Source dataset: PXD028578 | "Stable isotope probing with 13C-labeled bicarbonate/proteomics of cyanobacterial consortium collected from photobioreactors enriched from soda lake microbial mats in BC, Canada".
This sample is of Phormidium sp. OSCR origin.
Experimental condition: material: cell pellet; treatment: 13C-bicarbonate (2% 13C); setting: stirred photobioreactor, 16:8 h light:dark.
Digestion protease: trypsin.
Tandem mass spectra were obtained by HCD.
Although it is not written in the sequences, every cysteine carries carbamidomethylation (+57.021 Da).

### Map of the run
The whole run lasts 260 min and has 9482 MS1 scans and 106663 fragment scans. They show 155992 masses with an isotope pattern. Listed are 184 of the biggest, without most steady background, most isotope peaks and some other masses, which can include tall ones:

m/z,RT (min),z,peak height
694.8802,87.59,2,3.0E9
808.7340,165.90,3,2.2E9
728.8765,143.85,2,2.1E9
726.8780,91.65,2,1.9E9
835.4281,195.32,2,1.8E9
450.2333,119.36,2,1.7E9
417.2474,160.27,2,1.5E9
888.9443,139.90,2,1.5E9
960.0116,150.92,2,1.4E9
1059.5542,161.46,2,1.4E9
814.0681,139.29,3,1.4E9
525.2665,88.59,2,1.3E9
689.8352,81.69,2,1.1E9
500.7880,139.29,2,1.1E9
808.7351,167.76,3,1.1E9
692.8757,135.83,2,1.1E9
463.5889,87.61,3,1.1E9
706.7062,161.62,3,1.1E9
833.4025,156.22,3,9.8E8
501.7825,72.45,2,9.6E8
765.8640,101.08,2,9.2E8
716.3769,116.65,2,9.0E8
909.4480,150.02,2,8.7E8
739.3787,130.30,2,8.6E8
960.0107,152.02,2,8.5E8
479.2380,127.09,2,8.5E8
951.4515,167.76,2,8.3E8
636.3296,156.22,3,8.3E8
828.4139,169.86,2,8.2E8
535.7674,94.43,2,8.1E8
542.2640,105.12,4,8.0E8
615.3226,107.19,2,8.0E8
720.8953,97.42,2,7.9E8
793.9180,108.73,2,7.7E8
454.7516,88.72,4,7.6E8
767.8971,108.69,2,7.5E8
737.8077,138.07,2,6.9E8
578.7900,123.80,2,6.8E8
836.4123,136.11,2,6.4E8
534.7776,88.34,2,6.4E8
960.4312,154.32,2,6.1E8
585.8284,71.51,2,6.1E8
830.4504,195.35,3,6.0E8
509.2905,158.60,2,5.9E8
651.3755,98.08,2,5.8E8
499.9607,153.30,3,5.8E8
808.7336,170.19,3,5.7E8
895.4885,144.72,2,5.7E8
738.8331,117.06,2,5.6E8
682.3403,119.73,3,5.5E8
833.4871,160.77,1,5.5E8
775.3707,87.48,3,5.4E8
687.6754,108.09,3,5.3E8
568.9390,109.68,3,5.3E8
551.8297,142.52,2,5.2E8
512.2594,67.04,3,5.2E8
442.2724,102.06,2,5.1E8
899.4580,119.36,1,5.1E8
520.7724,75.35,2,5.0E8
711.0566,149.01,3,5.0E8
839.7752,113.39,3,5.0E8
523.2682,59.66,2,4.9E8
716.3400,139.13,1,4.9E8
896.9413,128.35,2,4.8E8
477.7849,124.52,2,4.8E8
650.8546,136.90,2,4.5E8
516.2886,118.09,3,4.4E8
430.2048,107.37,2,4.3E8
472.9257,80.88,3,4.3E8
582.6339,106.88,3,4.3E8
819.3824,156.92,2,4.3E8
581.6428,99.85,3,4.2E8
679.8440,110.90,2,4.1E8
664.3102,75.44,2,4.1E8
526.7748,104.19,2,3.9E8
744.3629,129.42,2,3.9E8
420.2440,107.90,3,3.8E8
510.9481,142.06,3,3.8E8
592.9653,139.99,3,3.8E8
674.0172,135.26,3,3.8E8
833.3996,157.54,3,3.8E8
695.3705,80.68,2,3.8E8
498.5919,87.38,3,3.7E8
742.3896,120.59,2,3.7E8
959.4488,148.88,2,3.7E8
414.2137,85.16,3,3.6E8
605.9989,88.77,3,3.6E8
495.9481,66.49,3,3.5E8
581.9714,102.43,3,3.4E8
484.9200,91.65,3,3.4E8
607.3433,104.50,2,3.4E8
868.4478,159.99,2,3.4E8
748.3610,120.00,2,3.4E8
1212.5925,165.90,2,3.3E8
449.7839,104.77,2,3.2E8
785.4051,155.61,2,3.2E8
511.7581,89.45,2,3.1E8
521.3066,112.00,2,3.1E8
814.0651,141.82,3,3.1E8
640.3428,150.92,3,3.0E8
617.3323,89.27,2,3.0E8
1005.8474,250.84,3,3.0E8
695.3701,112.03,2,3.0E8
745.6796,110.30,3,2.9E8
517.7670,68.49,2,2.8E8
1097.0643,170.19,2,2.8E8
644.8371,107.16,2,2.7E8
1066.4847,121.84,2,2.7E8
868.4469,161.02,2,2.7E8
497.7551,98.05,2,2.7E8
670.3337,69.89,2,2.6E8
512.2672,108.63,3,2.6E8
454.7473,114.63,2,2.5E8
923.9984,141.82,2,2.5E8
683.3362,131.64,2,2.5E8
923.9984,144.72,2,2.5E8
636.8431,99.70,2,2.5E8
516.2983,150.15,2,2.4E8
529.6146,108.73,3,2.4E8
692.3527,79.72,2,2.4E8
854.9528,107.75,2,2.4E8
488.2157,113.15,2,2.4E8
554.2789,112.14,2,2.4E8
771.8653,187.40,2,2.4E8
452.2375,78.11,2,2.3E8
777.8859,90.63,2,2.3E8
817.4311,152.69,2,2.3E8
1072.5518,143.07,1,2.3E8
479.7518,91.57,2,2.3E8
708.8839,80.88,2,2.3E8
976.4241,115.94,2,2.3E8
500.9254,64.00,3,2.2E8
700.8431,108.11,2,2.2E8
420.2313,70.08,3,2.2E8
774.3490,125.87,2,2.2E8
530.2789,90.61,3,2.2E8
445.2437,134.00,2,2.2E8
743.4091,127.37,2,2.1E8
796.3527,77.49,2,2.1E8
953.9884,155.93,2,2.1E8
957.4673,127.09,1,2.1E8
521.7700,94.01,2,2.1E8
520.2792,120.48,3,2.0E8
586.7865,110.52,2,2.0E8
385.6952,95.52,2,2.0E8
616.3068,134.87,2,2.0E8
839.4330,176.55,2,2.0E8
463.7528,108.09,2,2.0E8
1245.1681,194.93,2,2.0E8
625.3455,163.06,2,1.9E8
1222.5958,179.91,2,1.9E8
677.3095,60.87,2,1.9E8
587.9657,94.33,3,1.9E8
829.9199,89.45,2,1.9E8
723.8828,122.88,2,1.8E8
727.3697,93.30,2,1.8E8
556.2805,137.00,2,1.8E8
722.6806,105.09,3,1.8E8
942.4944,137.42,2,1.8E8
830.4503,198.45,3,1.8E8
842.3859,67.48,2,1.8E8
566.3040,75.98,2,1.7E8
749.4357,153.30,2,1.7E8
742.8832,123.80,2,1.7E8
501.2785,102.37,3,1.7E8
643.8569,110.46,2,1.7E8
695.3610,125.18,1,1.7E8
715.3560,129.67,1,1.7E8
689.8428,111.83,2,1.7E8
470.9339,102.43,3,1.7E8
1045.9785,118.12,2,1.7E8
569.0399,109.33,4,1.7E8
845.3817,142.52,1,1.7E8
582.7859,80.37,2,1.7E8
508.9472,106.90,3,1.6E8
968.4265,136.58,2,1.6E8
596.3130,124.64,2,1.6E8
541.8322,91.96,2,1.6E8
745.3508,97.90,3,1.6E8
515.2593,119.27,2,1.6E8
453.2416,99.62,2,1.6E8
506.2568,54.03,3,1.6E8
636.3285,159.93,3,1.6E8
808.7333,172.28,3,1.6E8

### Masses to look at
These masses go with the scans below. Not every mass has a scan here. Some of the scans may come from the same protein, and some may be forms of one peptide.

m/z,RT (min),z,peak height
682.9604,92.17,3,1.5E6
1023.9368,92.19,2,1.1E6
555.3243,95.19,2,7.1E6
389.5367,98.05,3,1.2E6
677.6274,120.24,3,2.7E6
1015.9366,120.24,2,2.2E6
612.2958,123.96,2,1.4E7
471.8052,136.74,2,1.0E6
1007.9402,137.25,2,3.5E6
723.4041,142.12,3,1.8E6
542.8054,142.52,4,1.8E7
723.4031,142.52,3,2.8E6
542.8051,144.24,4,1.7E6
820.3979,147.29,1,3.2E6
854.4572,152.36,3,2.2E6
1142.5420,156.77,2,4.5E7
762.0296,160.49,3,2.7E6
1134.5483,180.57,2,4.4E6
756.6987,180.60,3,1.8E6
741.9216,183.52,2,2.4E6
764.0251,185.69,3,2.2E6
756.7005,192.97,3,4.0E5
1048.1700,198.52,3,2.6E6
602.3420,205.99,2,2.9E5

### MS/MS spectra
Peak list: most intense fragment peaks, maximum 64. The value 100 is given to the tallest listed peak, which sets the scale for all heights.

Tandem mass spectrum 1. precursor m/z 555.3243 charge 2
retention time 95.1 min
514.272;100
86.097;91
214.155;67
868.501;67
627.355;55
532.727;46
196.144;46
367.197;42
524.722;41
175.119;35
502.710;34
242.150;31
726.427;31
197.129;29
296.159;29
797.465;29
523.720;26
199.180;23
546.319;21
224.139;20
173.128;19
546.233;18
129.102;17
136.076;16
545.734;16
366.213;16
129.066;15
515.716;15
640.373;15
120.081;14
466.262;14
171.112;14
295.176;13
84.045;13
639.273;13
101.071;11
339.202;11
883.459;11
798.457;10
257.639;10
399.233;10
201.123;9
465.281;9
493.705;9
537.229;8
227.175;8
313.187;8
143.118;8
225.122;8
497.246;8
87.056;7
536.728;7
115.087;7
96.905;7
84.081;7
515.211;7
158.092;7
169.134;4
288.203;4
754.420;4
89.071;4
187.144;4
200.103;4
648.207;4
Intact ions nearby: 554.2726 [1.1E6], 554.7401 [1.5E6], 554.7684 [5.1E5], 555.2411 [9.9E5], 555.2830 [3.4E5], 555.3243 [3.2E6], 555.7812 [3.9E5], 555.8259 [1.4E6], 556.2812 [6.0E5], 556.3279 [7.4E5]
Matched peaks: y1 +R (175.119) | y5 (514.272) | y5++ (257.639) | y6 +L (627.355) | y7 +V (726.427) | y8 +A (797.465) | y8++ (399.233) | y9 +A (868.501) | b2 +QI (242.150) | b3 +A (313.187) | y1-NH3 (158.092) | y5-NH3 (497.246) | b2-H2O (224.139) | b2-NH3 (225.122) | b3-H2O (295.176) | b3-NH3 (296.159) | b4-H2O (366.213) | b4-NH3 (367.197) | b5-H2O (465.281) | b5-NH3 (466.262) | a1 (101.071) | a2 (214.155) | p-H2O++ (546.319) | internal AG (129.066) | internal AV-CO (143.118) | internal AV (171.112) | internal LPAG (339.202) | imm Q-NH3 (84.045) | imm L/I (86.097) | imm N (87.056)
Proposed peptide: QIAAVLPAGNR - 99%

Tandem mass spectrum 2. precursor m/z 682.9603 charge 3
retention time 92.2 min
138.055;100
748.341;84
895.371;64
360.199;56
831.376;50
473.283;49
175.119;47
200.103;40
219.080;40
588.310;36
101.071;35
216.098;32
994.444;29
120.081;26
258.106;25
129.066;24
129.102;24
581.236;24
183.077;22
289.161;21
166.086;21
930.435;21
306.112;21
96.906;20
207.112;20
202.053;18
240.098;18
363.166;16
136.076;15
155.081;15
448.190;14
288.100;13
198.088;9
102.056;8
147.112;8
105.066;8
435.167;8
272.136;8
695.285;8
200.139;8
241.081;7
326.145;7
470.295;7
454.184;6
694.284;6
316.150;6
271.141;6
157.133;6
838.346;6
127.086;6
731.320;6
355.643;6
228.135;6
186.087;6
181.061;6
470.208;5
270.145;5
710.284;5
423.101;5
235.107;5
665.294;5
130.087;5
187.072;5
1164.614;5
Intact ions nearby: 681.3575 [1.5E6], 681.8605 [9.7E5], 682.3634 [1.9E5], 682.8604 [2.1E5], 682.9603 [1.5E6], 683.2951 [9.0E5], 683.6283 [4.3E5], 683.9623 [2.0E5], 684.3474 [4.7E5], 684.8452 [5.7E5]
Matched peaks: y1 +R (175.119) | y2 +N (289.161) | y3 +A (360.199) | y4 +L (473.283) | y5 +D (588.310) | y6 +C (748.341) | y7 +M[Oxidation] (895.371) | y7++ (448.190) | y8 +V (994.444) | b2 +AM[Oxidation] (219.080) | b3 +S (306.112) | b5 +FQ (581.236) | b6 +E (710.284) | b7 +Q (838.346) | y2-NH3 (272.136) | y6-NH3 (731.320) | y7-CH4SO (831.376) | b2-CH4SO (155.081) | b3-H2O (288.100) | b4-H2O (435.167) | internal AN (186.087) | internal QS-H2O (198.088) | internal QV-CO (200.139) | internal SF-CO (207.112) | internal QS (216.098) | internal QV (228.135) | internal SF (235.107) | internal QE-H2O (240.098) | internal QE (258.106) | internal SFQ (363.166) | internal M[Oxidation]CD (423.101) | imm Q (101.071) | imm E (102.056) | imm F (120.081)
Proposed peptide: AM[Oxidation]SFQEQSQVM[Oxidation]CDLANR - 99%

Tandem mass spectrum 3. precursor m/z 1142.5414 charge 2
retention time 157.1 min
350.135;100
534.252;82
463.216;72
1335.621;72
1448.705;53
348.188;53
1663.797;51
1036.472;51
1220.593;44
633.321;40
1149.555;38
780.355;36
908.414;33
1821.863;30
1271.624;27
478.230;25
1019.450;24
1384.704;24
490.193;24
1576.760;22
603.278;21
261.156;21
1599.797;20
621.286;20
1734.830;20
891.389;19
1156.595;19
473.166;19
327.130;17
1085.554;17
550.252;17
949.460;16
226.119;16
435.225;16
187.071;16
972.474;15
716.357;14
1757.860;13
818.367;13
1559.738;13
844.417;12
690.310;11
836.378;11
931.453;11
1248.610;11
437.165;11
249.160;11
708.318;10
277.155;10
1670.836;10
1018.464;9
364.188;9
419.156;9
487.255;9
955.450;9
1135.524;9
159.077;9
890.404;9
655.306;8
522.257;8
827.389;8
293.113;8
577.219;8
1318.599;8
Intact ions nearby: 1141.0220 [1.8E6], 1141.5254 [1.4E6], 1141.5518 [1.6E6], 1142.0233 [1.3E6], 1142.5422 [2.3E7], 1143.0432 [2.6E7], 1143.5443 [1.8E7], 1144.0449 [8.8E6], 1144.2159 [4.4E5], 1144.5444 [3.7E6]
Matched peaks: y2 +NK (261.156) | y3 +S (348.188) | y5 +AD (534.252) | y6 +V (633.321) | y7 +M[Oxidation] (780.355) | y8 +Q (908.414) | y9 +Q (1036.472) | y10 +L (1149.555) | y11 +A (1220.593) | y12 +D (1335.621) | y13 +L (1448.705) | y14 +Q (1576.760) | y15 +S (1663.797) | y16 +A (1734.830) | b2 +GE (187.071) | b3 +Y (350.135) | b4 +L (463.216) | b5 +S (550.252) | b6 +A (621.286) | b7 +S (708.318) | b8 +Q (836.378) | b9 +L (949.460) | b11 +DA (1135.524) | b12 +L (1248.610) | b17 (1821.863) | y7-CH4SO (716.357) | y8-CH4SO (844.417) | y8-H2O (890.404) | y8-NH3 (891.389) | y9-CH4SO (972.474) | y9-H2O (1018.464) | y9-NH3 (1019.450) | y10-CH4SO (1085.554) | y11-CH4SO (1156.595) | y12-CH4SO (1271.624) | y12-NH3 (1318.599) | y13-CH4SO (1384.704) | y14-NH3 (1559.738) | y15-CH4SO (1599.797) | y16-CH4SO (1670.836) | y17-CH4SO (1757.860) | b6-H2O (603.278) | b7-H2O (690.310) | b8-H2O (818.367) | b9-H2O (931.453) | a2 (159.077) | a4 (435.225) | a5 (522.257) | internal YL-CO (249.160) | internal YL (277.155) | internal EY (293.113) | internal YLS (364.188)
Proposed peptide: GEYLSASQLDALQQM[Oxidation]VADSNK - 99%

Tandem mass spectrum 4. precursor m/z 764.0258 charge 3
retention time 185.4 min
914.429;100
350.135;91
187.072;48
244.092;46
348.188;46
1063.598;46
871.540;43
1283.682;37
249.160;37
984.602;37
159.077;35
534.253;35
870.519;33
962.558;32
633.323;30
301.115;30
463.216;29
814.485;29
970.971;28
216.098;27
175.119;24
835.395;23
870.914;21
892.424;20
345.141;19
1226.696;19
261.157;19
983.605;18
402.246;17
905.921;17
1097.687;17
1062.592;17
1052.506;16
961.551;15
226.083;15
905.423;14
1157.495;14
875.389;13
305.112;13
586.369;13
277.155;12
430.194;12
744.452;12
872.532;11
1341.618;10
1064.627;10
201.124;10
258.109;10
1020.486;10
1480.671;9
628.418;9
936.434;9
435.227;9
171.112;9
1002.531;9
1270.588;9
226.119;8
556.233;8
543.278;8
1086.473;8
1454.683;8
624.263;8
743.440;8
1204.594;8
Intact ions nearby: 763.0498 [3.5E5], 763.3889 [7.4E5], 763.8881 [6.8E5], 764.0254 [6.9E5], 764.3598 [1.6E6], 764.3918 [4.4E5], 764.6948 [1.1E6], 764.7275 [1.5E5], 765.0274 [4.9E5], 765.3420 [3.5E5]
Against scan 3, the neutral mass is about 5.99 Da heavier. Recurring here: that scan's b2, b3, b4, y2, y3, y5 and y6. Shifted by that mass: scan 3's y12 to 1341.618, y13 to 1454.683.
Matched peaks: y2 +NK (261.157) | y3 +S (348.188) | y5 +AD (534.253) | y6 +V (633.323) | y8 +QM (892.424) | y9 +Q (1020.486) | y11 +AL (1204.594) | y12 +D[Cation:Na] (1341.618) | y13 +L (1454.683) | y15++ +SQ (835.395) | y16++ +A (870.914) | y17++ +S (914.429) | y18++ +L (970.971) | y19++ +Y (1052.506) | b2 +GE (187.072) | b3 +Y (350.135) | b4 +L (463.216) | b10 (1086.473) | b11 +A (1157.495) | b12 +L (1270.588) | y8-NH3 (875.389) | y17-H2O++ (905.423) | y17-NH3++ (905.921) | a2 (159.077) | a4 (435.227) | internal VA (171.112) | internal LS (201.124) | internal SQ (216.098) | internal YL-CO (249.160) | internal YL (277.155)
Proposed peptide: GEYLSASQLDALQQMVADSNK + a sodium ion in place of a proton (+21.982 Da) (site open) - 90%

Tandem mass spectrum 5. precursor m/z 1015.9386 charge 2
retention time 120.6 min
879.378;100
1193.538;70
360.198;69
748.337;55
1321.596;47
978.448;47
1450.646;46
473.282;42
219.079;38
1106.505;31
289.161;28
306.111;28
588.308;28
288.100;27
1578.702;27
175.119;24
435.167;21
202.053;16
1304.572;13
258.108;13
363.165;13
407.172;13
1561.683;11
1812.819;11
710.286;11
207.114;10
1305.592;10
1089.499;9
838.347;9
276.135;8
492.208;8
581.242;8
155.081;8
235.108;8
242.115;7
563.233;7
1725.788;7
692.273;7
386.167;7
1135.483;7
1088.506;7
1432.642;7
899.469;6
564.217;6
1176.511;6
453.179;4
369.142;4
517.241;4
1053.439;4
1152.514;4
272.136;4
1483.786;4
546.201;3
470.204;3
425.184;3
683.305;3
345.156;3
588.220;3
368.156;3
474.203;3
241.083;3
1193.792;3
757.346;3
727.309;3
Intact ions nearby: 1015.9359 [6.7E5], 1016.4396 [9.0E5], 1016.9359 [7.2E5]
Relative to scan 2, this peptide measures about 16.00 Da lighter. The peaks in common include that scan's b6, b7, y1, y2, y3, y4, y5 and y6. Moved by the same mass: scan 2's y7 to 879.378, y8 to 978.448.
Matched peaks: y1 +R (175.119) | y2 +N (289.161) | y3 +A (360.198) | y4 +L (473.282) | y5 +D (588.308) | y6 +C (748.337) | y7 +M (879.378) | y8 +V (978.448) | y9 +Q (1106.505) | y10 +S (1193.538) | y11 +Q (1321.596) | y12 +E (1450.646) | y13 +Q (1578.702) | b2 +AM[Oxidation] (219.079) | b3 +S (306.111) | b4 +F (453.179) | b5 +Q (581.242) | b6 +E (710.286) | b7 +Q (838.347) | b9 +SQ (1053.439) | y2-NH3 (272.136) | y9-H2O (1088.506) | y10-NH3 (1176.511) | y11-NH3 (1304.572) | y12-H2O (1432.642) | y13-NH3 (1561.683) | b2-CH4SO (155.081) | b3-CH4SO (242.115) | b3-H2O (288.100) | b4-H2O (435.167) | b5-CH4SO (517.241) | b5-H2O (563.233) | b5-NH3 (564.217) | b6-H2O (692.273) | a4 (425.184) | internal SF-CO (207.114) | internal SF (235.108) | internal QE (258.108) | internal FQ (276.135) | internal SFQ-H2O (345.156) | internal SFQ (363.165) | internal QEQ-H2O (368.156) | internal QEQ (386.167) | internal SFQE (492.208)
Proposed peptide: AM[Oxidation]SFQEQSQVMCDLANR - 99%

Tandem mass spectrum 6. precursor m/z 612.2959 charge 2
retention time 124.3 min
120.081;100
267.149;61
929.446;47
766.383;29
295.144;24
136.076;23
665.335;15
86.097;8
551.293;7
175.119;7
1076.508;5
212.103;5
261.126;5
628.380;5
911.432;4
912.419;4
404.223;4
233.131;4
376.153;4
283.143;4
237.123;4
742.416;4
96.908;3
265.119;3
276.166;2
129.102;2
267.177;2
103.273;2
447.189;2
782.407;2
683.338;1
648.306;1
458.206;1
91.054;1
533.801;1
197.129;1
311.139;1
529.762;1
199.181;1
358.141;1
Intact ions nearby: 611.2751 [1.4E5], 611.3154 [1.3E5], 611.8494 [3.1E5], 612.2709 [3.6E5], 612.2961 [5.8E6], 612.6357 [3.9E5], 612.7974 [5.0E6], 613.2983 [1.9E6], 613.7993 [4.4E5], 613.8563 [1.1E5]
Matched peaks: no assignments
Proposed peptide: no confident match

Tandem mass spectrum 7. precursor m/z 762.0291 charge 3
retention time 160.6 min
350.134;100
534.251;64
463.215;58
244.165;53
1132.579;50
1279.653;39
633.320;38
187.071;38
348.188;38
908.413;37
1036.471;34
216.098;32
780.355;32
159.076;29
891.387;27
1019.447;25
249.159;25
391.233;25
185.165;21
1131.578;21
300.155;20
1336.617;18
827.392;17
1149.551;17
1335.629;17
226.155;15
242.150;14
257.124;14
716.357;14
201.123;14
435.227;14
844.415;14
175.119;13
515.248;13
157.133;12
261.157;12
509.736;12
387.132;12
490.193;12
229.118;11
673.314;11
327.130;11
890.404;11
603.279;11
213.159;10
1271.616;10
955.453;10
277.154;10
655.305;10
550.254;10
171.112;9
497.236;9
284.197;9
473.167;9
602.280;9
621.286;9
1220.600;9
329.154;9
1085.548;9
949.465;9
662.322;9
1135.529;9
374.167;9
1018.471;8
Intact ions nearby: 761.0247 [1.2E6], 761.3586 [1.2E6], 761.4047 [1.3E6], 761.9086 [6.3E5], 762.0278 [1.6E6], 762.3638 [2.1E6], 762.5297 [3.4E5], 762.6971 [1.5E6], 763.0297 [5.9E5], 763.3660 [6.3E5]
Same neutral mass as scan 3, in a different charge state, but 4 min later. The peaks in common include scan 3's y5, y6, y7, y8, y9, y10, y11 and y12.
Matched peaks: y2 +NK (261.157) | y3 +S (348.188) | y5 +AD (534.251) | y6 +V (633.320) | y7 +M[Oxidation] (780.355) | y8 +Q (908.413) | y9 +Q (1036.471) | y10 +L (1149.551) | y11 +A (1220.600) | y12 +D (1335.629) | b2 +GE (187.071) | b3 +Y (350.134) | b4 +L (463.215) | b5 +S (550.254) | b6 +A (621.286) | b9 +SQL (949.465) | b11 +DA (1135.529) | y7-CH4SO (716.357) | y8-CH4SO (844.415) | y8-H2O (890.404) | y8-NH3 (891.387) | y9-H2O (1018.471) | y9-NH3 (1019.447) | y9-H2O++ (509.736) | y11-NH3++ (602.280) | y12-CH4SO (1271.616) | b6-H2O (603.279) | a2 (159.076) | a4 (435.227) | internal VA (171.112) | internal LS (201.123) | internal SQ (216.098) | internal LD (229.118) | internal QL (242.150) | internal YL-CO (249.159) | internal QQ (257.124) | internal YL (277.154) | internal LDA (300.155) | internal SASQ (374.167)
Proposed peptide: GEYLSASQLDALQQM[Oxidation]VADSNK - 99%

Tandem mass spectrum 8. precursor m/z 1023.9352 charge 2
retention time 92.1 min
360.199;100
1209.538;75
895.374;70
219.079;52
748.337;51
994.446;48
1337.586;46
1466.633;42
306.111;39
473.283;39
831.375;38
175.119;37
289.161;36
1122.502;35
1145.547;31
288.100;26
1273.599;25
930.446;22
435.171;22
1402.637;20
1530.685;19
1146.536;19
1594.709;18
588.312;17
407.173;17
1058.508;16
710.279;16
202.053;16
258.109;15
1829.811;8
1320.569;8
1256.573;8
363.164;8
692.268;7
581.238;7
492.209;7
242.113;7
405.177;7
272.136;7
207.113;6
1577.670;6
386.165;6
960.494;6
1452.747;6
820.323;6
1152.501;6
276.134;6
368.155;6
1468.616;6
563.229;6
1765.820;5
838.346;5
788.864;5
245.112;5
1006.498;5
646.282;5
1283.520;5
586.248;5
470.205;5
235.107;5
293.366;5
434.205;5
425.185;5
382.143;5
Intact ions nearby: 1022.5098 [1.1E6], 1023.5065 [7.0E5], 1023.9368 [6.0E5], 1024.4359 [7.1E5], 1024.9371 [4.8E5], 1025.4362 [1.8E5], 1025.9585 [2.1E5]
Same neutral mass as scan 2, in a different charge state and at about the same time. The peaks in common include scan 2's y1, y2, y3, y4, y5, y6, y7 and y8.
Matched peaks: y1 +R (175.119) | y2 +N (289.161) | y3 +A (360.199) | y4 +L (473.283) | y5 +D (588.312) | y6 +C (748.337) | y7 +M[Oxidation] (895.374) | y8 +V (994.446) | y9 +Q (1122.502) | y10 +S (1209.538) | y11 +Q (1337.586) | y12 +E (1466.633) | y13 +Q (1594.709) | b2 +AM[Oxidation] (219.079) | b3 +S (306.111) | b5 +FQ (581.238) | b6 +E (710.279) | b7 +Q (838.346) | b10 +SQV (1152.501) | y2-NH3 (272.136) | y7-CH4SO (831.375) | y8-CH4SO (930.446) | y9-CH4SO (1058.508) | y11-CH4SO (1273.599) | y11-NH3 (1320.569) | y12-CH4SO (1402.637) | y13-CH4SO (1530.685) | y13-NH3 (1577.670) | b3-CH4SO (242.113) | b3-H2O (288.100) | b4-H2O (435.171) | b5-H2O (563.229) | b6-CH4SO (646.282) | b6-H2O (692.268) | b7-H2O (820.323) | internal SF-CO (207.113) | internal SF (235.107) | internal QE (258.109) | internal FQ (276.134) | internal SFQ (363.164) | internal QEQ-H2O (368.155) | internal M[Oxidation]SF (382.143) | internal QEQ (386.165) | internal FQE (405.177) | internal SFQE (492.209)
Proposed peptide: AM[Oxidation]SFQEQSQVM[Oxidation]CDLANR - 99%

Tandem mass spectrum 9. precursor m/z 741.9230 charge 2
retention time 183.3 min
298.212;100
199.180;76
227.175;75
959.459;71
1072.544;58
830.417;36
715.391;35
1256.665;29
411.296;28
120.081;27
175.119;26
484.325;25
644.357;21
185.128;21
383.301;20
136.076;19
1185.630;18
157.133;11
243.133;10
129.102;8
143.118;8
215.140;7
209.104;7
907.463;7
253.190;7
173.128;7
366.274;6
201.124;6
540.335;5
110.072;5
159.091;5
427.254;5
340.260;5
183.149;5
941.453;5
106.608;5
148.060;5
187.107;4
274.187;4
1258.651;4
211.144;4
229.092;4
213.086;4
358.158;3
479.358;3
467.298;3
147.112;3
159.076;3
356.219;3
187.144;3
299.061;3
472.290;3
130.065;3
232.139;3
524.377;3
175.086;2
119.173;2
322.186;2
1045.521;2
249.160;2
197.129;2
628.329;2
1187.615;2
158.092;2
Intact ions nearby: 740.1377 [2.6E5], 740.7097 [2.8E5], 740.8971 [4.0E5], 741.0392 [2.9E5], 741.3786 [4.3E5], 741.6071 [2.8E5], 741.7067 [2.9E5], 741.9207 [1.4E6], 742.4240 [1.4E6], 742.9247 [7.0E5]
Matched peaks: y1 +R (175.119) | y2 +V (274.187) | y4 +PL (484.325) | y5 +C (644.357) | y6 +A (715.391) | y7 +D (830.417) | y8 +E (959.459) | y9 +L (1072.544) | y10 +L (1185.630) | y11 +A (1256.665) | b2 +LI (227.175) | b3 +A (298.212) | b4 +L (411.296) | b5 +L (524.377) | y1-NH3 (158.092) | y4-NH3 (467.298) | y8-H2O (941.453) | a2 (199.180) | a4 (383.301) | internal IA-CO (157.133) | internal PL-CO (183.149) | internal IA (185.128) | internal PL (211.144) | internal LE-CO (215.140) | internal LE (243.133) | internal LLE (356.219) | internal LED (358.158) | internal ALLE (427.254)
Proposed peptide: LIALLEDACPLVR - 99%

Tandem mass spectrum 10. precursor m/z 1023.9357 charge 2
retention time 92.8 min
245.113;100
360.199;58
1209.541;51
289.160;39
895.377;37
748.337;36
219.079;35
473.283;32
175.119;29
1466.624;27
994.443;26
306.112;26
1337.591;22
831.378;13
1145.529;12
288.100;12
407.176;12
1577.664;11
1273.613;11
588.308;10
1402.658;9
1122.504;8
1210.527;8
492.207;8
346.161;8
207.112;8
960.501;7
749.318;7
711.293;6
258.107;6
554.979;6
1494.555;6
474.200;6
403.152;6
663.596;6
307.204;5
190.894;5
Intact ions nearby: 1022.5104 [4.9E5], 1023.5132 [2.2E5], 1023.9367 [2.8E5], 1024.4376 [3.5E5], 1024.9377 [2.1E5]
The same precursor as scan 8. Recurring here: scan 8's y5, y6, y7, y8, y9, y10, y11 and y12.
Matched peaks: y1 +R (175.119) | y2 +N (289.160) | y3 +A (360.199) | y4 +L (473.283) | y5 +D (588.308) | y6 +C (748.337) | y7 +M[Oxidation] (895.377) | y8 +V (994.443) | y9 +Q (1122.504) | y10 +S (1209.541) | y11 +Q (1337.591) | y12 +E (1466.624) | b2 +AM[Oxidation] (219.079) | b3 +S (306.112) | y7-CH4SO (831.378) | y10-CH4SO (1145.529) | y13-NH3 (1577.664) | b3-H2O (288.100) | internal QE (258.107) | internal SFQE (492.207)
Proposed peptide: AM[Oxidation]SFQEQSQVM[Oxidation]CDLANR - 99%

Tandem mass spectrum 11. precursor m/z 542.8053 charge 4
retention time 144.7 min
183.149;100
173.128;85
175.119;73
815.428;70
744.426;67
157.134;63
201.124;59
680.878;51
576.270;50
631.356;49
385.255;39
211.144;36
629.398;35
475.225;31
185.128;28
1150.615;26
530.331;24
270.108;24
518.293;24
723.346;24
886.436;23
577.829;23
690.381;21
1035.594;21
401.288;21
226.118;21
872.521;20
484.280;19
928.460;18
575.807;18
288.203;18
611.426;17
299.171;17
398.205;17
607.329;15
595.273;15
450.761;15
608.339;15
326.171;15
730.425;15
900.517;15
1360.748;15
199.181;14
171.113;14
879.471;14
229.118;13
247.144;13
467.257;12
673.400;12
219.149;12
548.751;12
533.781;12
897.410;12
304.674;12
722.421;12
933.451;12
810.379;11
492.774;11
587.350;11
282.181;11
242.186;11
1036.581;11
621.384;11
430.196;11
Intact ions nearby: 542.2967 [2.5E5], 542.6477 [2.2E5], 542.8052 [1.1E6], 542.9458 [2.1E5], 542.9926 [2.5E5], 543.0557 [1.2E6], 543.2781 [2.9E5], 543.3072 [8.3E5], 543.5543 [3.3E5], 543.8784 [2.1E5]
Matched peaks: y1 +R (175.119) | y2 +L (288.203) | y3 +L (401.288) | y4 +E (530.331) | y5 +V (629.398) | y6 +D (744.426) | y7 +K (872.521) | y8++ +Y (518.293) | y9 +D (1150.615) | y9++ (575.807) | y11 +PI (1360.748) | y11++ (680.878) | y14++ +PGD (815.428) | y15++ +K (879.471) | y17++++ +PI (492.774) | b2 +IS (201.124) | a2 (173.128) | internal PGD (270.108) | internal DPI (326.171) | internal KPGD (398.205) | internal PGDPID (595.273) | internal PIKPGD (608.339)
Proposed peptide: ISPIKPGDPIDYKDVELLR - 99%

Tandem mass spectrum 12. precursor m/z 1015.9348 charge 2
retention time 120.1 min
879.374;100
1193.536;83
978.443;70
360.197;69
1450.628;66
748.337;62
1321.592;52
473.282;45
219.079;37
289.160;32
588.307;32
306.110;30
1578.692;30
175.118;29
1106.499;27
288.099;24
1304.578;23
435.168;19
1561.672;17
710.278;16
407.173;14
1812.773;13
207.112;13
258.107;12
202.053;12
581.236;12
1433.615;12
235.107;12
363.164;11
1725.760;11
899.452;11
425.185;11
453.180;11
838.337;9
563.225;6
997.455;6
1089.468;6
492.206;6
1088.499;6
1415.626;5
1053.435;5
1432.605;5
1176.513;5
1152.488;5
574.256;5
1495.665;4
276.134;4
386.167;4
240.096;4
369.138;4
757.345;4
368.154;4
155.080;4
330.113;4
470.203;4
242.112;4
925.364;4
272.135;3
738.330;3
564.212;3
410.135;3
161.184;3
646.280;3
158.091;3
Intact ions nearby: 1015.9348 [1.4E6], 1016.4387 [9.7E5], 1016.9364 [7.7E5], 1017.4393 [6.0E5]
Same precursor as scan 5. Recurring here: scan 5's y6, y7, y8, y9, y10, y11, y12 and y13.
Matched peaks: y1 +R (175.118) | y2 +N (289.160) | y3 +A (360.197) | y4 +L (473.282) | y5 +D (588.307) | y6 +C (748.337) | y7 +M (879.374) | y8 +V (978.443) | y9 +Q (1106.499) | y10 +S (1193.536) | y11 +Q (1321.592) | y12 +E (1450.628) | y13 +Q (1578.692) | y14 +F (1725.760) | b2 +AM[Oxidation] (219.079) | b3 +S (306.110) | b4 +F (453.180) | b5 +Q (581.236) | b6 +E (710.278) | b7 +Q (838.337) | b8 +S (925.364) | b9 +Q (1053.435) | b10 +V (1152.488) | y1-NH3 (158.091) | y2-NH3 (272.135) | y9-H2O (1088.499) | y9-NH3 (1089.468) | y10-NH3 (1176.513) | y12-NH3 (1433.615) | y13-NH3 (1561.672) | b2-CH4SO (155.080) | b3-CH4SO (242.112) | b3-H2O (288.099) | b4-H2O (435.168) | b5-H2O (563.225) | b5-NH3 (564.212) | b6-CH4SO (646.280) | a4 (425.185) | internal SF-CO (207.112) | internal SF (235.107) | internal QE-H2O (240.096) | internal QE (258.107) | internal FQ (276.134) | internal SFQ (363.164) | internal QEQ-H2O (368.154) | internal QEQ (386.167) | internal SFQE (492.206)
Proposed peptide: AM[Oxidation]SFQEQSQVMCDLANR - 90%

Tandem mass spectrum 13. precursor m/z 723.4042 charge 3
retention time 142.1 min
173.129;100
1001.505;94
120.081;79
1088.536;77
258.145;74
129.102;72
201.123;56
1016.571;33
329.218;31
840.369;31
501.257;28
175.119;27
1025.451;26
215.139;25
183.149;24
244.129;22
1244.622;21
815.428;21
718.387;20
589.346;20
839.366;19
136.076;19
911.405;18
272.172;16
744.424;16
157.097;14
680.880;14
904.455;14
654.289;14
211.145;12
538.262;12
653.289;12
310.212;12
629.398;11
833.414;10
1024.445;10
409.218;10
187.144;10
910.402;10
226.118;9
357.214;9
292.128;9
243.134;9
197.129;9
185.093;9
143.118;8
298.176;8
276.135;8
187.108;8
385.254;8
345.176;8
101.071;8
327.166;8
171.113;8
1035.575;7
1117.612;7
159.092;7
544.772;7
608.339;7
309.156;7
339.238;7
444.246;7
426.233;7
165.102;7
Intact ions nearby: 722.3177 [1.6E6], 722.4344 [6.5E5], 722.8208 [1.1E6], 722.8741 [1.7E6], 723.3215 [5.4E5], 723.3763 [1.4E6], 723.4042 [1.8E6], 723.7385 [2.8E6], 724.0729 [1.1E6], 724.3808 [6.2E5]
The same neutral mass as scan 11, in a different charge state, but 3 min earlier. Recurring here: that scan's b2, y1, y5, y6, y11++ and y14++.
Matched peaks: y1 +R (175.119) | y5 (629.398) | y6 +D (744.424) | y8 +YK (1035.575) | y11++ +PID (680.880) | y14++ +PGD (815.428) | b2 +IS (201.123) | b3 +P (298.176) | a2 (173.129) | internal PIK (339.238) | internal PIKPGD (608.339) | imm Y (136.076)
Proposed peptide: ISPIKPGDPIDYKDVELLR - 90%

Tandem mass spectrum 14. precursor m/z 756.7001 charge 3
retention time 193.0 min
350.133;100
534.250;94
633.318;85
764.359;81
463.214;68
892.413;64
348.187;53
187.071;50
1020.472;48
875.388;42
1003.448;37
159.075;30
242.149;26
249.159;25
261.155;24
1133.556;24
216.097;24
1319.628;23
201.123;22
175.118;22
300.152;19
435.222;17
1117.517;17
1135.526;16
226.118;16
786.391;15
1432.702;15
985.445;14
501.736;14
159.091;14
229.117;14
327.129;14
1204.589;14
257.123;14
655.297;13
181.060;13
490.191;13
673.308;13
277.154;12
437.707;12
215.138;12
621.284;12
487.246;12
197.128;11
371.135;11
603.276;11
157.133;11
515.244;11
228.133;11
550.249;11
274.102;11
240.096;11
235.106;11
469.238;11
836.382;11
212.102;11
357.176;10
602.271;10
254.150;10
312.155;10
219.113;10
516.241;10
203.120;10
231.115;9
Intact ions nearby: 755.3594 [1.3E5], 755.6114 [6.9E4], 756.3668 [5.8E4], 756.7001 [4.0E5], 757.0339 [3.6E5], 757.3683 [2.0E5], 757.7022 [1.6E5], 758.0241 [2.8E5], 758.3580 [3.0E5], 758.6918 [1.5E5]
Against scan 7, this peptide measures about 15.99 Da lighter. Recurring here: that scan's b4, b5, b6, b11, y2, y3, y5 and y6. Moved by the same mass: that scan's y7 to 764.359, y8 to 892.413, y9 to 1020.472, y10 to 1133.556, y11 to 1204.589.
Matched peaks: y2 +NK (261.155) | y3 +S (348.187) | y5 +AD (534.250) | y6 +V (633.318) | y7 +M (764.359) | y8 +Q (892.413) | y9 +Q (1020.472) | y10 +L (1133.556) | y11 +A (1204.589) | y12 +D (1319.628) | y13 +L (1432.702) | b2 +GE (187.071) | b3 +Y (350.133) | b4 +L (463.214) | b5 +S (550.249) | b6 +A (621.284) | b8 +SQ (836.382) | b11 +LDA (1135.526) | y5-H2O (516.241) | y8-NH3 (875.388) | y8-H2O++ (437.707) | y9-NH3 (1003.448) | y9-H2O++ (501.736) | b6-H2O (603.276) | b11-H2O (1117.517) | a2 (159.075) | a4 (435.222) | internal LS (201.123) | internal MV-CO (203.120) | internal SQ (216.097) | internal LD (229.117) | internal MV (231.115) | internal QL (242.149) | internal YL-CO (249.159) | internal QQ (257.123) | internal ADS (274.102) | internal YL (277.154) | internal LDA (300.152) | internal QLD (357.176)
Proposed peptide: GEYLSASQLDALQQMVADSNK - 99%

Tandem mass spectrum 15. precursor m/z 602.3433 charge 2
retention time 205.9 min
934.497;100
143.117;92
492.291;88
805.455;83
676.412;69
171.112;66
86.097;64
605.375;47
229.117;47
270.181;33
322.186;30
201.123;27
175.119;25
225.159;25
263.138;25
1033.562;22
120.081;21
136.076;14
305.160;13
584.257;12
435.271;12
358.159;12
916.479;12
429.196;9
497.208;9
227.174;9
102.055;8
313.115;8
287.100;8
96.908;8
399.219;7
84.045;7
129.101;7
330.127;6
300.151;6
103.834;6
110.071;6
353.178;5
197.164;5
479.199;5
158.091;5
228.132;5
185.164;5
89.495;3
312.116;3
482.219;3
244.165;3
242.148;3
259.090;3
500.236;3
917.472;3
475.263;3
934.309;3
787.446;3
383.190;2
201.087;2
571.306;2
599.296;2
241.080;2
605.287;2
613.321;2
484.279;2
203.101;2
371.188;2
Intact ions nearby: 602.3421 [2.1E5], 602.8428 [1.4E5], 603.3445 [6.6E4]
Matched peaks: y1 +R (175.119) | y2 +F (322.186) | y3 +I (435.271) | y4 +G (492.291) | y5 +L (605.375) | y6 +A (676.412) | y7 +E (805.455) | y8 +E (934.497) | y9 +V (1033.562) | b2 +GL (171.112) | b3 +V (270.181) | b4 +E (399.219) | b6 +EA (599.296) | y1-NH3 (158.091) | y2-NH3 (305.160) | y4-NH3 (475.263) | y7-H2O (787.446) | y8-H2O (916.479) | y8-NH3 (917.472) | a2 (143.117) | a6 (571.306) | internal EA (201.087) | internal VE-CO (201.123) | internal VE (229.117) | internal EE-H2O (241.080) | internal ALG (242.148) | internal EE (259.090) | internal EEA-H2O (312.116) | internal EEA (330.127) | internal VEE (358.159) | internal EALG (371.188) | internal VEEA (429.196) | imm E-H2O (84.045) | imm L/I (86.097) | imm E (102.055) | imm F (120.081)
Proposed peptide: GLVEEALGIFR - 99%

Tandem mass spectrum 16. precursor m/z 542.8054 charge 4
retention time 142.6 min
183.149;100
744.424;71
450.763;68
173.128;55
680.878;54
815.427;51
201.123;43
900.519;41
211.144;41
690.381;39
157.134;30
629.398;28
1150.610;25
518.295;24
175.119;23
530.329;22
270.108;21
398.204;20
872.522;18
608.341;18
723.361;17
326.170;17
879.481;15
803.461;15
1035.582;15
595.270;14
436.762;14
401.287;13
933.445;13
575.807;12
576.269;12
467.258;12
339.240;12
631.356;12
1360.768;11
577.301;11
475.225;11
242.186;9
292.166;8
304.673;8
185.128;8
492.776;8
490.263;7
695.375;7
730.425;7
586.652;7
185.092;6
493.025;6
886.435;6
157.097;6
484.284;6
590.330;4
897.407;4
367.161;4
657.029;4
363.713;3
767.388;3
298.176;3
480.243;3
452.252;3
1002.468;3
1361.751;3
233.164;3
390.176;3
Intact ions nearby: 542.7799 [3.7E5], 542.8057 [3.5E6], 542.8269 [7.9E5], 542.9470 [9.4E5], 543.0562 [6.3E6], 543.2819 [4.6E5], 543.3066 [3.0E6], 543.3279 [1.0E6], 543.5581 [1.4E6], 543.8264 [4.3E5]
The same precursor as scan 11, but 2 min earlier. The peaks in common include that scan's y7, y8++, y9, y9++, y11++, y14++, y15++ and y17++++.
Matched peaks: y1 +R (175.119) | y3 +LL (401.287) | y4 +E (530.329) | y5 +V (629.398) | y6 +D (744.424) | y7 +K (872.522) | y7++ (436.762) | y8 +Y (1035.582) | y8++ (518.295) | y9 +D (1150.610) | y9++ (575.807) | y11++ +PI (680.878) | y14++ +PGD (815.427) | y15++ +K (879.481) | y15+++ (586.652) | y17++++ +PI (492.776) | b2 +IS (201.123) | b3 +P (298.176) | y6-H2O++ (363.713) | a2 (173.128) | internal SP-CO (157.097) | internal PI-CO (183.149) | internal SP (185.092) | internal PI (211.144) | internal IK (242.186) | internal PGD (270.108) | internal YK (292.166) | internal DPI (326.170) | internal PIK (339.240) | internal PGDP (367.161) | internal KPGD (398.204) | internal PGDPI (480.243) | internal PGDPID (595.270) | internal PIKPGD (608.341) | y17++++ M+1 (493.025)
Proposed peptide: ISPIKPGDPIDYKDVELLR - 99%

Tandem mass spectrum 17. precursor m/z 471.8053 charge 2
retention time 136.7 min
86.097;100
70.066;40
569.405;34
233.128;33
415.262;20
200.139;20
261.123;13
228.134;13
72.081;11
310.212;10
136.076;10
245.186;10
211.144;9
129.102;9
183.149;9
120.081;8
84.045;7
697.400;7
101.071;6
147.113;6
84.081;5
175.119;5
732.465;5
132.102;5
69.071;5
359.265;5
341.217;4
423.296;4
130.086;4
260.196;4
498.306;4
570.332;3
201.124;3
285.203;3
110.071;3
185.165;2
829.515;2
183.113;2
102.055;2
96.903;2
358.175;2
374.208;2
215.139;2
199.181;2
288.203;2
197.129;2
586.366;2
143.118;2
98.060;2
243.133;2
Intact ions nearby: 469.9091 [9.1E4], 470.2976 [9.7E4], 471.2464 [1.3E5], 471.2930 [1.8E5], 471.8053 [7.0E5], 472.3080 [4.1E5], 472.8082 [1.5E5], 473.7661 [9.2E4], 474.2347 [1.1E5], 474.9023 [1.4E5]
Matched peaks: y1 +K (147.113) | y2 +L (260.196) | y3 +V (359.265) | y5 +PI (569.405) | y5++ (285.203) | y6 +Y (732.465) | y7 +P (829.515) | y7++ (415.262) | b2 +IP (211.144) | b3 +Y (374.208) | y1-H2O (129.102) | y1-NH3 (130.086) | a2 (183.149) | internal PY-CO (233.128) | internal PY (261.123) | internal PIV (310.212) | internal PYP (358.175) | internal PIVL (423.296) | internal PYPIV (570.332) | imm P (70.066) | imm V (72.081) | imm K-NH3 (84.081) | imm L/I (86.097) | imm Y (136.076)
Proposed peptide: IPYPIVLK - 98%

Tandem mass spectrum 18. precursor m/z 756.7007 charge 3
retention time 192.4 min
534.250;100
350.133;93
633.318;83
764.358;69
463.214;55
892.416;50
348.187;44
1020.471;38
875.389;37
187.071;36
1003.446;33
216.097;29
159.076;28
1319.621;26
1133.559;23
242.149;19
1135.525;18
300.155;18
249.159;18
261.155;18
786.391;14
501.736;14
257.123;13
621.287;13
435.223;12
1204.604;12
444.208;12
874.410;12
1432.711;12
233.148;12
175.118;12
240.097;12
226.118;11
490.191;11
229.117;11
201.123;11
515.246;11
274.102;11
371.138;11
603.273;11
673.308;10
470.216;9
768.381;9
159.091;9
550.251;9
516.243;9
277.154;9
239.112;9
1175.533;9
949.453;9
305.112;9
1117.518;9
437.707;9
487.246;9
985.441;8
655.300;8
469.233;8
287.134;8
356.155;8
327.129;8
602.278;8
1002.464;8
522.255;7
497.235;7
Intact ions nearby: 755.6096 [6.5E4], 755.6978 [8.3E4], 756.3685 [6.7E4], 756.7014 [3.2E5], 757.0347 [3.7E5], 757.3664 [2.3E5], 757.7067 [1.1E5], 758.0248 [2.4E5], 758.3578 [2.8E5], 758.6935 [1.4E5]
The same precursor as scan 14. Shared peaks include that scan's y6, y7, y8, y9, y10, y11, y12 and y13.
Matched peaks: y2 +NK (261.155) | y3 +S (348.187) | y5 +AD (534.250) | y6 +V (633.318) | y7 +M (764.358) | y8 +Q (892.416) | y9 +Q (1020.471) | y10 +L (1133.559) | y11 +A (1204.604) | y12 +D (1319.621) | y13 +L (1432.711) | b2 +GE (187.071) | b3 +Y (350.133) | b4 +L (463.214) | b5 +S (550.251) | b6 +A (621.287) | b9 +SQL (949.453) | b11 +DA (1135.525) | y5-H2O (516.243) | y8-H2O (874.410) | y8-NH3 (875.389) | y8-H2O++ (437.707) | y9-H2O (1002.464) | y9-NH3 (1003.446) | y9-H2O++ (501.736) | b6-H2O (603.273) | b11-H2O (1117.518) | a2 (159.076) | a4 (435.223) | a5 (522.255) | internal LS (201.123) | internal SQ (216.097) | internal LD (229.117) | internal QL (242.149) | internal YL-CO (249.159) | internal QQ (257.123) | internal ADS (274.102) | internal YL (277.154) | internal ASQ (287.134) | internal LDA (300.155) | internal SQLD (444.208)
Proposed peptide: GEYLSASQLDALQQMVADSNK - 99%

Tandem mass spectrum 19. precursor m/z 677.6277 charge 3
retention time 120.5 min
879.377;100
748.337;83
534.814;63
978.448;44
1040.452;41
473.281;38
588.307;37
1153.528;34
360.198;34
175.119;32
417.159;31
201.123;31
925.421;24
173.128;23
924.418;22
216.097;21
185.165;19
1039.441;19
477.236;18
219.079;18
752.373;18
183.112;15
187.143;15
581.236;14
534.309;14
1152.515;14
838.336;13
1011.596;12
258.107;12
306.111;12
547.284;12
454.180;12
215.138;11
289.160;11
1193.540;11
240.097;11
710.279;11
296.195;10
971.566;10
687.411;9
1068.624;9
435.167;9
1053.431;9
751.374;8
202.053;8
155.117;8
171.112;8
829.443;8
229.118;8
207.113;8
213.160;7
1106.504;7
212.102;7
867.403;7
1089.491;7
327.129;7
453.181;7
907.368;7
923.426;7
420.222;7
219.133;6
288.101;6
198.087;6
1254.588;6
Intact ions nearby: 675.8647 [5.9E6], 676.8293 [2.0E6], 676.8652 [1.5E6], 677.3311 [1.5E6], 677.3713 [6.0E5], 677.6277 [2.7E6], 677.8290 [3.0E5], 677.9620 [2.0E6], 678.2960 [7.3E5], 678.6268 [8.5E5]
The same neutral mass as scan 5, in a different charge state and at about the same time. Recurring here: scan 5's y3, y4, y5, y6, y7, y8, y9 and y10.
Matched peaks: y1 +R (175.119) | y2 +N (289.160) | y3 +A (360.198) | y4 +L (473.281) | y5 +D (588.307) | y6 +C (748.337) | y7 +M (879.377) | y8 +V (978.448) | y9 +Q (1106.504) | y10 +S (1193.540) | b2 +AM[Oxidation] (219.079) | b3 +S (306.111) | b4 +F (453.181) | b5 +Q (581.236) | b6 +E (710.279) | b7 +Q (838.336) | b9 +SQ (1053.431) | b3-H2O (288.101) | b4-H2O (435.167) | b8-H2O (907.368) | internal QS-H2O (198.087) | internal DL-CO (201.123) | internal QS (216.097) | internal DL (229.118) | internal QE-H2O (240.097) | internal QE (258.107)
Proposed peptide: AM[Oxidation]SFQEQSQVMCDLANR - 99%

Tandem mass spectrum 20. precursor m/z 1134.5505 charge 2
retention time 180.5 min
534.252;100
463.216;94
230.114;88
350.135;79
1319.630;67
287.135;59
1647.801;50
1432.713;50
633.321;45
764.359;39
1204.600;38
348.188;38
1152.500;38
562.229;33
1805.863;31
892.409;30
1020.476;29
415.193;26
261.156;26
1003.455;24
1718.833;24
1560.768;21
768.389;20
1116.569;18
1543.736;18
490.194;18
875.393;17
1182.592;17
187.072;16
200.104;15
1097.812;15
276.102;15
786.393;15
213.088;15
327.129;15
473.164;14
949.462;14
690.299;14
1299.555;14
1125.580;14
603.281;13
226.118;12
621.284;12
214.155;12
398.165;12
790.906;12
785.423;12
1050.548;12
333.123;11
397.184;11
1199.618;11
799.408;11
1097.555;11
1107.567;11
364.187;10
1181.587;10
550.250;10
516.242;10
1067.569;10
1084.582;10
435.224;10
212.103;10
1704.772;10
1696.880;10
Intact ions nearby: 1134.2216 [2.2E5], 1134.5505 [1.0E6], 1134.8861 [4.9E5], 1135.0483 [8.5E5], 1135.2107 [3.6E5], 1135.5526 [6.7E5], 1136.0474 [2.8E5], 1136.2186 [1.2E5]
Same neutral mass as scan 18, in a different charge state, but 12 min earlier. Shared peaks include scan 18's y3, y5, y6, y7, y9, y11, y12 and y13.
Matched peaks: y2 +NK (261.156) | y3 +S (348.188) | y5 +AD (534.252) | y6 +V (633.321) | y7 +M (764.359) | y9 +QQ (1020.476) | y11 +AL (1204.600) | y12 +D (1319.630) | y13 +L (1432.713) | y14 +Q (1560.768) | y15 +S (1647.801) | y16 +A (1718.833) | b2 +GE (187.072) | b3 +Y (350.135) | b4 +L (463.216) | b5 +S (550.250) | b6 +A (621.284) | b9 +SQL (949.462) | b17 (1805.863) | y5-H2O (516.242) | y8-NH3 (875.393) | y9-NH3 (1003.455) | y14-NH3 (1543.736) | b6-H2O (603.281) | a4 (435.224) | internal ASQ (287.135) | internal YLS (364.187)
Proposed peptide: GEYLSASQLDALQQMVADSNK - 90%

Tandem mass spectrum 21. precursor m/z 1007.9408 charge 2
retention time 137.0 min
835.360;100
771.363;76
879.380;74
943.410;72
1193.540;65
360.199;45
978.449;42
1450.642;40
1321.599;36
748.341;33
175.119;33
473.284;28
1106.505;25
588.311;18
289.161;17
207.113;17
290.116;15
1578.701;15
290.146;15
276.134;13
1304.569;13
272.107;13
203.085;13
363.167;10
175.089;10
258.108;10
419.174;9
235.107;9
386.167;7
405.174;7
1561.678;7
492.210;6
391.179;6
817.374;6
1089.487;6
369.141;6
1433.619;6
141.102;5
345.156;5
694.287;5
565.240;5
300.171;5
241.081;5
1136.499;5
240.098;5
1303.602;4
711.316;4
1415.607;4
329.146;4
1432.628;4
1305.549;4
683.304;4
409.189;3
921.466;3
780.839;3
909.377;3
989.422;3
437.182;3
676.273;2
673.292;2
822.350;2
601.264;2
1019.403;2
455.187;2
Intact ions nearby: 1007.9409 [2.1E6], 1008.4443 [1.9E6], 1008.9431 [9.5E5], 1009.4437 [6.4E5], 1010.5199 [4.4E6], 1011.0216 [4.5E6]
Compared with scan 12, the neutral mass is about 15.99 Da lighter. Shared peaks include that scan's y6, y7, y8, y9, y10, y11, y12 and y13. Moved by the same mass: scan 12's b2 to 203.085, b3 to 290.116, b4 to 437.182, b5 to 565.240, b6 to 694.287.
Matched peaks: y1 +R (175.119) | y2 +N (289.161) | y3 +A (360.199) | y4 +L (473.284) | y5 +D (588.311) | y6 +C (748.341) | y7 +M (879.380) | y8 +V (978.449) | y9 +Q (1106.505) | y10 +S (1193.540) | y11 +Q (1321.599) | y12 +E (1450.642) | y13 +Q (1578.701) | b2 +AM (203.085) | b3 +S (290.116) | b4 +F (437.182) | b5 +Q (565.240) | b6 +E (694.287) | b7 +Q (822.350) | b8 +S (909.377) | b10 +QV (1136.499) | y9-NH3 (1089.487) | y11-NH3 (1304.569) | y12-H2O (1432.628) | y12-NH3 (1433.619) | y13-NH3 (1561.678) | b3-H2O (272.107) | b4-H2O (419.174) | b6-H2O (676.273) | a2 (175.089) | a4 (409.189) | internal SF-CO (207.113) | internal SF (235.107) | internal QE-H2O (240.098) | internal QE (258.108) | internal FQ (276.134) | internal SFQ-H2O (345.156) | internal SFQ (363.167) | internal QEQ (386.167) | internal FQE (405.174) | internal SFQE (492.210)
Proposed peptide: AMSFQEQSQVMCDLANR - 99%

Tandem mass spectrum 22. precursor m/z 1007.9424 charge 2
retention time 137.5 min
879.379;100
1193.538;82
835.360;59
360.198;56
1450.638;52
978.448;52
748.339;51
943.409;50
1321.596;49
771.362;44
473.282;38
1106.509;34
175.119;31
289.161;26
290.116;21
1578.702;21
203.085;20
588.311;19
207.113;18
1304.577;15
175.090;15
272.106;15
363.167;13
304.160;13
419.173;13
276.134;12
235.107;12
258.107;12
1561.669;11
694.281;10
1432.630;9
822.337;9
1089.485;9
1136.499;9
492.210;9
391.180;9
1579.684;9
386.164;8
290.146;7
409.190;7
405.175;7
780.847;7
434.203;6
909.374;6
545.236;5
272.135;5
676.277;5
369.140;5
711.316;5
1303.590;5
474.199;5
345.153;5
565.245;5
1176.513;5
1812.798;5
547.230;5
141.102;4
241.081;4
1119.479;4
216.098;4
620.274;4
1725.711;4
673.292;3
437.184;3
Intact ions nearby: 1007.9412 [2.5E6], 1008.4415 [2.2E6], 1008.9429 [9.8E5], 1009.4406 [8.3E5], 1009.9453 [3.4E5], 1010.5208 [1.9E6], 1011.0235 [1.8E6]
Same precursor as scan 21. Recurring here: that scan's y6, y7, y8, y9, y10, y11, y12 and y13.
Matched peaks: y1 +R (175.119) | y2 +N (289.161) | y3 +A (360.198) | y4 +L (473.282) | y5 +D (588.311) | y6 +C (748.339) | y7 +M (879.379) | y8 +V (978.448) | y9 +Q (1106.509) | y10 +S (1193.538) | y11 +Q (1321.596) | y12 +E (1450.638) | y13 +Q (1578.702) | y15 +SF (1812.798) | b2 +AM (203.085) | b3 +S (290.116) | b4 +F (437.184) | b5 +Q (565.245) | b6 +E (694.281) | b7 +Q (822.337) | b8 +S (909.374) | b10 +QV (1136.499) | y2-NH3 (272.135) | y9-NH3 (1089.485) | y10-NH3 (1176.513) | y11-H2O (1303.590) | y11-NH3 (1304.577) | y12-H2O (1432.630) | y13-NH3 (1561.669) | y13-H2O++ (780.847) | b3-H2O (272.106) | b4-H2O (419.173) | b5-H2O (547.230) | b6-H2O (676.277) | b10-NH3 (1119.479) | a2 (175.090) | a4 (409.190) | internal SF-CO (207.113) | internal QS (216.098) | internal SF (235.107) | internal QE (258.107) | internal FQ (276.134) | internal SFQ-H2O (345.153) | internal SFQ (363.167) | internal QEQ (386.164) | internal FQE (405.175) | internal SFQE (492.210)
Proposed peptide: AMSFQEQSQVMCDLANR - 99%

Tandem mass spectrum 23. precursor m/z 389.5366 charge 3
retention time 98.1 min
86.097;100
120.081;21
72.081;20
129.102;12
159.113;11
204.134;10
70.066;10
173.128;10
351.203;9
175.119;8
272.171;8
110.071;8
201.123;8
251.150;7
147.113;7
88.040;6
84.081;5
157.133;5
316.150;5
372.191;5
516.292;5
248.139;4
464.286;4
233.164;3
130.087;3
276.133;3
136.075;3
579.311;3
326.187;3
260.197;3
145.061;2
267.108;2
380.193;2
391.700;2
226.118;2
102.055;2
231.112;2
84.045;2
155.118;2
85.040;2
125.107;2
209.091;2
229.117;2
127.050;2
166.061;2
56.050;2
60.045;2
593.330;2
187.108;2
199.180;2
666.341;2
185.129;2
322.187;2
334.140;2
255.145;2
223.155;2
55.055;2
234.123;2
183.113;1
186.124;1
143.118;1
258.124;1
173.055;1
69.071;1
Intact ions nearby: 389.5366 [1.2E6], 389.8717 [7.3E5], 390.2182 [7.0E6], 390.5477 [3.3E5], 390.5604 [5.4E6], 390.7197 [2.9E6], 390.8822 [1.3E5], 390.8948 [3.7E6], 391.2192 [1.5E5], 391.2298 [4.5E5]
Matched peaks: y1 +R (175.119) | y2 +P (272.171) | y4 +PF (516.292) | y6++ +HE (391.700) | b2 +DG (173.055) | y2-NH3 (255.145) | a1 (88.040) | a2 (145.061) | internal LH-CO (223.155) | internal LH (251.150) | internal HE (267.108) | internal LHE (380.193) | imm P (70.066) | imm V (72.081) | imm E-H2O (84.045) | imm L/I (86.097) | imm E (102.055) | imm H (110.071) | imm F (120.081)
Proposed peptide: DGVLHEPFPR - 95%
Further peaks fit a co-eluting peptide: LSDLFGK (2+, m/z 390.22): y1 (147.113) | b2 (201.123) | y2 (204.134) | b3 (316.150) | y3 (351.203) | y4 (464.286) | y5 (579.311) | y6 (666.341)

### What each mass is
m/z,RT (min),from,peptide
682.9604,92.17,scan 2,AM[Oxidation]SFQEQSQVM[Oxidation]CDLANR
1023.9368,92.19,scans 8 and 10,AM[Oxidation]SFQEQSQVM[Oxidation]CDLANR
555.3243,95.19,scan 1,QIAAVLPAGNR
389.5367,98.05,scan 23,DGVLHEPFPR
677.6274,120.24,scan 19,AM[Oxidation]SFQEQSQVMCDLANR
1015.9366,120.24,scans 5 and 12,AM[Oxidation]SFQEQSQVMCDLANR
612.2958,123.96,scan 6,not assigned
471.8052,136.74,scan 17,IPYPIVLK
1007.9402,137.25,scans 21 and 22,AMSFQEQSQVMCDLANR
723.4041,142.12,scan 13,ISPIKPGDPIDYKDVELLR
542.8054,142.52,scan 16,ISPIKPGDPIDYKDVELLR
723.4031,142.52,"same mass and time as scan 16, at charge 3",ISPIKPGDPIDYKDVELLR
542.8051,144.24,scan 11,ISPIKPGDPIDYKDVELLR
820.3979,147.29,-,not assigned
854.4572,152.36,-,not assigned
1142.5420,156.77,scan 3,GEYLSASQLDALQQM[Oxidation]VADSNK
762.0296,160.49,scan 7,GEYLSASQLDALQQM[Oxidation]VADSNK
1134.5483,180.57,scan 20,GEYLSASQLDALQQMVADSNK
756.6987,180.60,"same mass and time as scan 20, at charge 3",GEYLSASQLDALQQMVADSNK
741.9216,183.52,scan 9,LIALLEDACPLVR
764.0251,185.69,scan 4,GEYLSASQLDALQQMVADSNK with a sodium ion in place of a proton (+21.982 Da); the site is not settled
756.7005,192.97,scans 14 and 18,GEYLSASQLDALQQMVADSNK
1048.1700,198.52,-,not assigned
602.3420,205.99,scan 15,GLVEEALGIFR